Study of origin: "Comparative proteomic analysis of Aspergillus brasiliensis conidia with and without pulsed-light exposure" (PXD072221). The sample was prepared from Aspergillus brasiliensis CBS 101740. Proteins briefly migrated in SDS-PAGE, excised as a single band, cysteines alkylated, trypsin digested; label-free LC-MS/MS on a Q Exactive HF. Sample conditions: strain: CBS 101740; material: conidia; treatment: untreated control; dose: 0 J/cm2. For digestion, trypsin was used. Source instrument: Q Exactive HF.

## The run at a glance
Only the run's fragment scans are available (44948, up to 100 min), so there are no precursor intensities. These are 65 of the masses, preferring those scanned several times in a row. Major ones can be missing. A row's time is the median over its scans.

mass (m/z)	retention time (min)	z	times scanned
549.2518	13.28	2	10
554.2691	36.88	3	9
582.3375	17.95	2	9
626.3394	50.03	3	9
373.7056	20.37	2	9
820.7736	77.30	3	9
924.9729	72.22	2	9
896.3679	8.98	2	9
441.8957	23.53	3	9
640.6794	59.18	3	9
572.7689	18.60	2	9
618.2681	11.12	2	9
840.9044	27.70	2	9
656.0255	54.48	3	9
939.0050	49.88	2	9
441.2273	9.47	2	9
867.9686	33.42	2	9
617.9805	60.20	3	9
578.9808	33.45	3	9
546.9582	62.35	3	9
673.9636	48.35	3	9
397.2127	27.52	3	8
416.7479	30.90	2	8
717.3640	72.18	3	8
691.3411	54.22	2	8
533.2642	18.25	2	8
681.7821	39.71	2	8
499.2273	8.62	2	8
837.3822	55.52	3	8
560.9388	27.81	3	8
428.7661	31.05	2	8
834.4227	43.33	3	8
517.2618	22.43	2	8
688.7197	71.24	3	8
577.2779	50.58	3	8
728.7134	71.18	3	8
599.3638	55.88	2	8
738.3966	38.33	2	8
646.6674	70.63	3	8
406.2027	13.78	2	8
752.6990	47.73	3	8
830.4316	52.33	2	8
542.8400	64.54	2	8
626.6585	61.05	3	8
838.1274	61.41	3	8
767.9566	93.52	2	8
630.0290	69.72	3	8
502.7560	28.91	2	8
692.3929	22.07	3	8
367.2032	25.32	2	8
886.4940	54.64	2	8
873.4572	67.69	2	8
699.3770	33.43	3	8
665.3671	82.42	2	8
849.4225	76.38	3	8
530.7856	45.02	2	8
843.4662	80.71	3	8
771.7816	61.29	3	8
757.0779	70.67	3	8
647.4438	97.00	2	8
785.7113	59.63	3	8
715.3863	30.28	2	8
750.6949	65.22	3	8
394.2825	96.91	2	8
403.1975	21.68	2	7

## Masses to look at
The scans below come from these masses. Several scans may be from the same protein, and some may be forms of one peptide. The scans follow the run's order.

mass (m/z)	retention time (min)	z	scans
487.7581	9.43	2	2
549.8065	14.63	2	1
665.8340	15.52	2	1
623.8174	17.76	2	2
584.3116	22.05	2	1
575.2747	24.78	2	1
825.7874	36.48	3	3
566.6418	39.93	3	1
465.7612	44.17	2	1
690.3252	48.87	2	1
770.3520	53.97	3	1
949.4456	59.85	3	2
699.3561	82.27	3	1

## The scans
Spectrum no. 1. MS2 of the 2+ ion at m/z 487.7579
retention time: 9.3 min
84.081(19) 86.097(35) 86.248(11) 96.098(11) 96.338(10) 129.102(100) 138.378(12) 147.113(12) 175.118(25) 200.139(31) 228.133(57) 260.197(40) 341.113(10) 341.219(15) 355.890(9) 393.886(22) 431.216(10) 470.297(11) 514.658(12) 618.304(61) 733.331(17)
Best hit: no reliable match

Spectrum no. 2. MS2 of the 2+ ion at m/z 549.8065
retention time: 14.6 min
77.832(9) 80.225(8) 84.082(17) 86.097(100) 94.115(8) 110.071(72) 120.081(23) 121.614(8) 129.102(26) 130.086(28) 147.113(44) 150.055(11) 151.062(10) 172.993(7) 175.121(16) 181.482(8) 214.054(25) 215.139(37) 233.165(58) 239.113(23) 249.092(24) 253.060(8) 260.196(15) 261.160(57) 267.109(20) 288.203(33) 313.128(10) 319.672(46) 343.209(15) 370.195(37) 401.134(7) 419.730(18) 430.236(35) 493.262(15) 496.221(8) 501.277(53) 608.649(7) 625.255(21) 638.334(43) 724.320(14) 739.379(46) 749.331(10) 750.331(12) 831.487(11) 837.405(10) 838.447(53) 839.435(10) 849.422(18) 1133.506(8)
Best hit: IFVTHASPAR
Chance of being right: 99%
Assigned peaks: imm L/I (86.097) | imm H (110.071) | a2 (233.165) | b2 (261.160) | y5 (501.277) | y8 (838.447) | y7 (739.379) | y6^2 (319.672) | y6 (638.334) | y7^2 (370.195) | y4 (430.236) | internal TH (239.113) | imm F (120.081) | y8^2 (419.730) | y1 (175.121) | y9^2 (493.262) | y3 (343.209)

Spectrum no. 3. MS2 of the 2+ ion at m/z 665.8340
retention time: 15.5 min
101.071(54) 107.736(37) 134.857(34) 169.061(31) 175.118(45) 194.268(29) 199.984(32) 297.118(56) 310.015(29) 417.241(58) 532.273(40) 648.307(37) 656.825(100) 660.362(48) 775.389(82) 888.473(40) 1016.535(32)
Best hit: EGQQLDKDIER
Chance of being right: 99%
Assigned peaks: prec-H2O^2 (656.825) | y6 (775.389) | y3 (417.241) | b3-H2O (297.118) | imm Q (101.071) | y5 (660.362) | y1 (175.118) | y4 (532.273) | y7 (888.473) | y8 (1016.535) | b2-H2O (169.061)

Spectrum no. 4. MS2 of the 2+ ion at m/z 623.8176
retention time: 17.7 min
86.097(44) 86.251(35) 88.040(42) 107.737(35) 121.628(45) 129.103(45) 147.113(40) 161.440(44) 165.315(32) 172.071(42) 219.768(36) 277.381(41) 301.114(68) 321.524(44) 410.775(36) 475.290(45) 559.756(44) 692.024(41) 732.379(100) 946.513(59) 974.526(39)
Best hit: NGETIEQSQIK
Chance of being right: 99%
Assigned peaks: y6 (732.379) | b3 (301.114) | y8 (946.513) | y4 (475.290) | y1-H2O (129.103) | imm L/I (86.097) | b2 (172.071) | y1 (147.113)

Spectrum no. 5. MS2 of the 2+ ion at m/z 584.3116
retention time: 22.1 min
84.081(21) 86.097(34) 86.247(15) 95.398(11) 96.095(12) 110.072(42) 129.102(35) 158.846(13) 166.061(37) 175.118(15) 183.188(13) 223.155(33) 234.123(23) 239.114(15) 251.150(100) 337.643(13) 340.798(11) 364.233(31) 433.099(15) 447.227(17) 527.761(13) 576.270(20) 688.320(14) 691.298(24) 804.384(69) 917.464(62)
Best hit: LHIIDEANSR
Chance of being right: 99%
Assigned peaks: b2 (251.150) | y7 (804.384) | y8 (917.464) | imm H (110.072) | imm L/I (86.097) | a2 (223.155) | b3 (364.233) | y6 (691.298) | y5 (576.270) | y4 (447.227) | y1 (175.118) | y6-NH3^2 (337.643) | y9^2 (527.761)

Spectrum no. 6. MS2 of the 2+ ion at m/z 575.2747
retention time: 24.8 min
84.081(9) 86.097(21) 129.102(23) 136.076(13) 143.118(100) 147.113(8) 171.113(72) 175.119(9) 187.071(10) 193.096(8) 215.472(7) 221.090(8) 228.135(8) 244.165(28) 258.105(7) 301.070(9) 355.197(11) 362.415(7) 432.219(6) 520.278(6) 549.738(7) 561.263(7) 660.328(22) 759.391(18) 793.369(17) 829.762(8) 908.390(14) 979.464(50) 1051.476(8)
Best hit: VAADGESFEPK
Chance of being right: 99%
Assigned peaks: a2 (143.118) | b2 (171.113) | y2 (244.165) | y1-H2O (129.102) | y7 (793.369) | y8 (908.390) | y3-H2O (355.197) | internal AD (187.071) | imm K-NH3 (84.081) | y1 (147.113) | y4 (520.278)

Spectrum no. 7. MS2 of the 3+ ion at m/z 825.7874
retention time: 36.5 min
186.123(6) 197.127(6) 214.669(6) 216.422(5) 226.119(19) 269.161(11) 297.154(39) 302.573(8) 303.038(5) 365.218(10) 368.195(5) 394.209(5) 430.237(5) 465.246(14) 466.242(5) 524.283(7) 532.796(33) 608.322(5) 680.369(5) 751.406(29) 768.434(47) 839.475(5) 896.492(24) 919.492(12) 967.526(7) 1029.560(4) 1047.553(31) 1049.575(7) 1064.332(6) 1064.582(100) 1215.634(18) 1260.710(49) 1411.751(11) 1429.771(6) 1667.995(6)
Best hit: TGKPQPAAPAQPAPVPAGAPAGIASPR
Chance of being right: 90%
Assigned peaks: y12 (1064.582) | y14 (1260.710) | y8 (768.434) | internal QPA (297.154) | y12^2 (532.796) | b11 (1047.553) | b8 (751.406) | y10 (896.492) | internal PQ (226.119) | b13 (1215.634) | internal PQPAA (465.246) | b10 (919.492) | b3-H2O (269.161) | b15 (1411.751) | internal PAPV (365.218) | y11 (967.526) | b11^2 (524.283) | internal PV (197.127) | internal GK (186.123) | b13^2 (608.322) | y9 (839.475) | b7 (680.369) | y4 (430.237) | internal PQPA (394.209) | b11-H2O (1029.560)

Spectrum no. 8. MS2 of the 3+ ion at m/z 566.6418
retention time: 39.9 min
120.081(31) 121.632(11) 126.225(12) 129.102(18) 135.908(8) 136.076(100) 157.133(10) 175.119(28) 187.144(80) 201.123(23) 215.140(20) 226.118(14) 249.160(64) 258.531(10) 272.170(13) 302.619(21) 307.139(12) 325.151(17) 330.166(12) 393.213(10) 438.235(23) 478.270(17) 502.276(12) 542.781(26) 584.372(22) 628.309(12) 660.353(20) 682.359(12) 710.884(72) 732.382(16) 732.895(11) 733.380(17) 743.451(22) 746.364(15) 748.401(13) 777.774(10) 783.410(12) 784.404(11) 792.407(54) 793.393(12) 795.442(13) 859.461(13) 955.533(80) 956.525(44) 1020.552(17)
Best hit: no peptide assigned

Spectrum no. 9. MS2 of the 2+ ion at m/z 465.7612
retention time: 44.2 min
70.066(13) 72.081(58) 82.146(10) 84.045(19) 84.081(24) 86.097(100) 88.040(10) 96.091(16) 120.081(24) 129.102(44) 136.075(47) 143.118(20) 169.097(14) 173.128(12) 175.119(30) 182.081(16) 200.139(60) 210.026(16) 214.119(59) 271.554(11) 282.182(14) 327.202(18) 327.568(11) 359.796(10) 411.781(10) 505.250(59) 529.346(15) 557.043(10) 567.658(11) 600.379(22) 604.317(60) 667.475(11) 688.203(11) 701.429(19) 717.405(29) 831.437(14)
Best hit: VNLVGSWR
Chance of being right: 99%
Assigned peaks: imm L/I (86.097) | y5 (604.317) | b2 (214.119) | y4 (505.250) | imm V (72.081) | y1 (175.119) | y6 (717.405) | b3 (327.202) | y7 (831.437)

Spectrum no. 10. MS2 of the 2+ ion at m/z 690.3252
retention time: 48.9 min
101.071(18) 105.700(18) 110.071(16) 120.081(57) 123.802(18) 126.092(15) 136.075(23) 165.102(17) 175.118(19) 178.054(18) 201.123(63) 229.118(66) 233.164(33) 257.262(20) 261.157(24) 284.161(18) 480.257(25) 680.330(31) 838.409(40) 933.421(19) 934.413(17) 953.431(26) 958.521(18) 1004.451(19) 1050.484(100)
Best hit: DLTPDSAAEFSAR
Chance of being right: 99%
Assigned peaks: y10 (1050.484) | b2 (229.118) | a2 (201.123) | imm F (120.081) | y8 (838.409) | y6 (680.330) | y9 (953.431) | y4 (480.257) | y1 (175.118)

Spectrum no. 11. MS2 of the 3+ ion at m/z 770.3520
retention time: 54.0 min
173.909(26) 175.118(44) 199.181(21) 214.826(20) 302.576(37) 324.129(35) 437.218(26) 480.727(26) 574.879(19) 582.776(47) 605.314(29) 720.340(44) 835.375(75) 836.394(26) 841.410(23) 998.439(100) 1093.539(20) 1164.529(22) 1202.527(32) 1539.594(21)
Best hit: ADHIIHTGDFGFYDDTSLER
Chance of being right: 99%
Assigned peaks: y8 (998.439) | y7 (835.375) | b11^2 (582.776) | y1 (175.118) | y6 (720.340) | b3 (324.129) | y10 (1202.527) | y5 (605.314) | b9^2 (480.727) | b4 (437.218) | b11 (1164.529)

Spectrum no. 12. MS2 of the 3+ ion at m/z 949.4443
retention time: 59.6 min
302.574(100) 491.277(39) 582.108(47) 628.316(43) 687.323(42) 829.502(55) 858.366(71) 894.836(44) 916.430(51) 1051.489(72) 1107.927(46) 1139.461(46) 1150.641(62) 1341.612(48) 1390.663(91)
Best hit: M(ox)PTVANGGNPFGGPAAPGNAAGQVDESAFK via the M+1 peak
Chance of being right: 50%
Other contenders: M(ox)PTVAN(deam)GGNPFGGPAAPGNAAGQVDESAFK, 5%
Assigned peaks under the best match: y14 (1390.663) | y10 (1051.489) | b9 (858.366) | b7 (687.323)

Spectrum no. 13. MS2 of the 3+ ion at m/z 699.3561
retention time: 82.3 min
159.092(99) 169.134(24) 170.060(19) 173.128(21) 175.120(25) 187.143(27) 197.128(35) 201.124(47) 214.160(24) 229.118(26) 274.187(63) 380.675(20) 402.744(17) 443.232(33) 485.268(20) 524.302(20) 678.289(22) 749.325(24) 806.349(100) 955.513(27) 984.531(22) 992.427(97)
Best hit: LTLDVPVYTVWGAC(cam)EDVR via the M+3 peak
Chance of being right: 90%
Assigned peaks: y7 (806.349) | imm W (159.092) | y8 (992.427) | y2 (274.187) | internal TV (201.124) | b2-H2O (197.128) | a2 (187.143) | internal LD (229.118) | y1 (175.120) | y6 (749.325) | y5 (678.289) | internal TV-CO (173.128)

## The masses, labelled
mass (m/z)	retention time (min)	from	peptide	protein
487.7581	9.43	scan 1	unknown	-
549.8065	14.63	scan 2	IFVTHASPAR	Uncharacterized protein (A0A1L9V2R8)
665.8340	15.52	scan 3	EGQQLDKDIER	NIPSNAP domain-containing protein (A0A1L9V348)
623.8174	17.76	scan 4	NGETIEQSQIK	Cullin-1 (A0A1L9UPP8)
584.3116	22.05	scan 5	LHIIDEANSR	Uncharacterized protein (A0A1L9V2R8)
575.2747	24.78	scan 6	VAADGESFEPK	Cullin-1 (A0A1L9UPP8)
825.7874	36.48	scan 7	TGKPQPAAPAQPAPVPAGAPAGIASPR	Uncharacterized protein (A0A1L9V2R8)
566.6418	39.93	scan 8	unknown	-
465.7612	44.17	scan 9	VNLVGSWR	NIPSNAP domain-containing protein (A0A1L9V348)
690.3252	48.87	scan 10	DLTPDSAAEFSAR	NIPSNAP domain-containing protein (A0A1L9V348)
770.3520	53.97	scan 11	ADHIIHTGDFGFYDDTSLER	Uncharacterized protein (A0A1L9V2R8)
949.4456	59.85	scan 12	M(ox)PTVANGGNPFGGPAAPGNAAGQVDESAFK via the M+1 peak (uncertain)	Uncharacterized protein (A0A1L9V2R8), if the peptide is right
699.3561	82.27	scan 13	LTLDVPVYTVWGAC(cam)EDVR via the M+3 peak	Uncharacterized protein (A0A1L9V2R8)

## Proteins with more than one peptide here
- Scans 2, 5, 7, 11 and 13: 5 peptides of Uncharacterized protein (ASPBRDRAFT_256920, A0A1L9V2R8). These scans cover residues 70-89, 144-161, 176-185, 250-259 and 414-440 of its 703 residues. Scan 12 may belong here too.
- Scans 3, 9 and 10: 3 peptides of NIPSNAP domain-containing protein (ASPBRDRAFT_51015, A0A1L9V348). These scans cover residues 31-43, 152-162 and 209-216 of its 386 residues.
- Scans 4 and 6: 2 peptides of Cullin-1 (ASPBRDRAFT_194556, A0A1L9UPP8). These scans cover residues 181-191 and 342-352 of its 764 residues.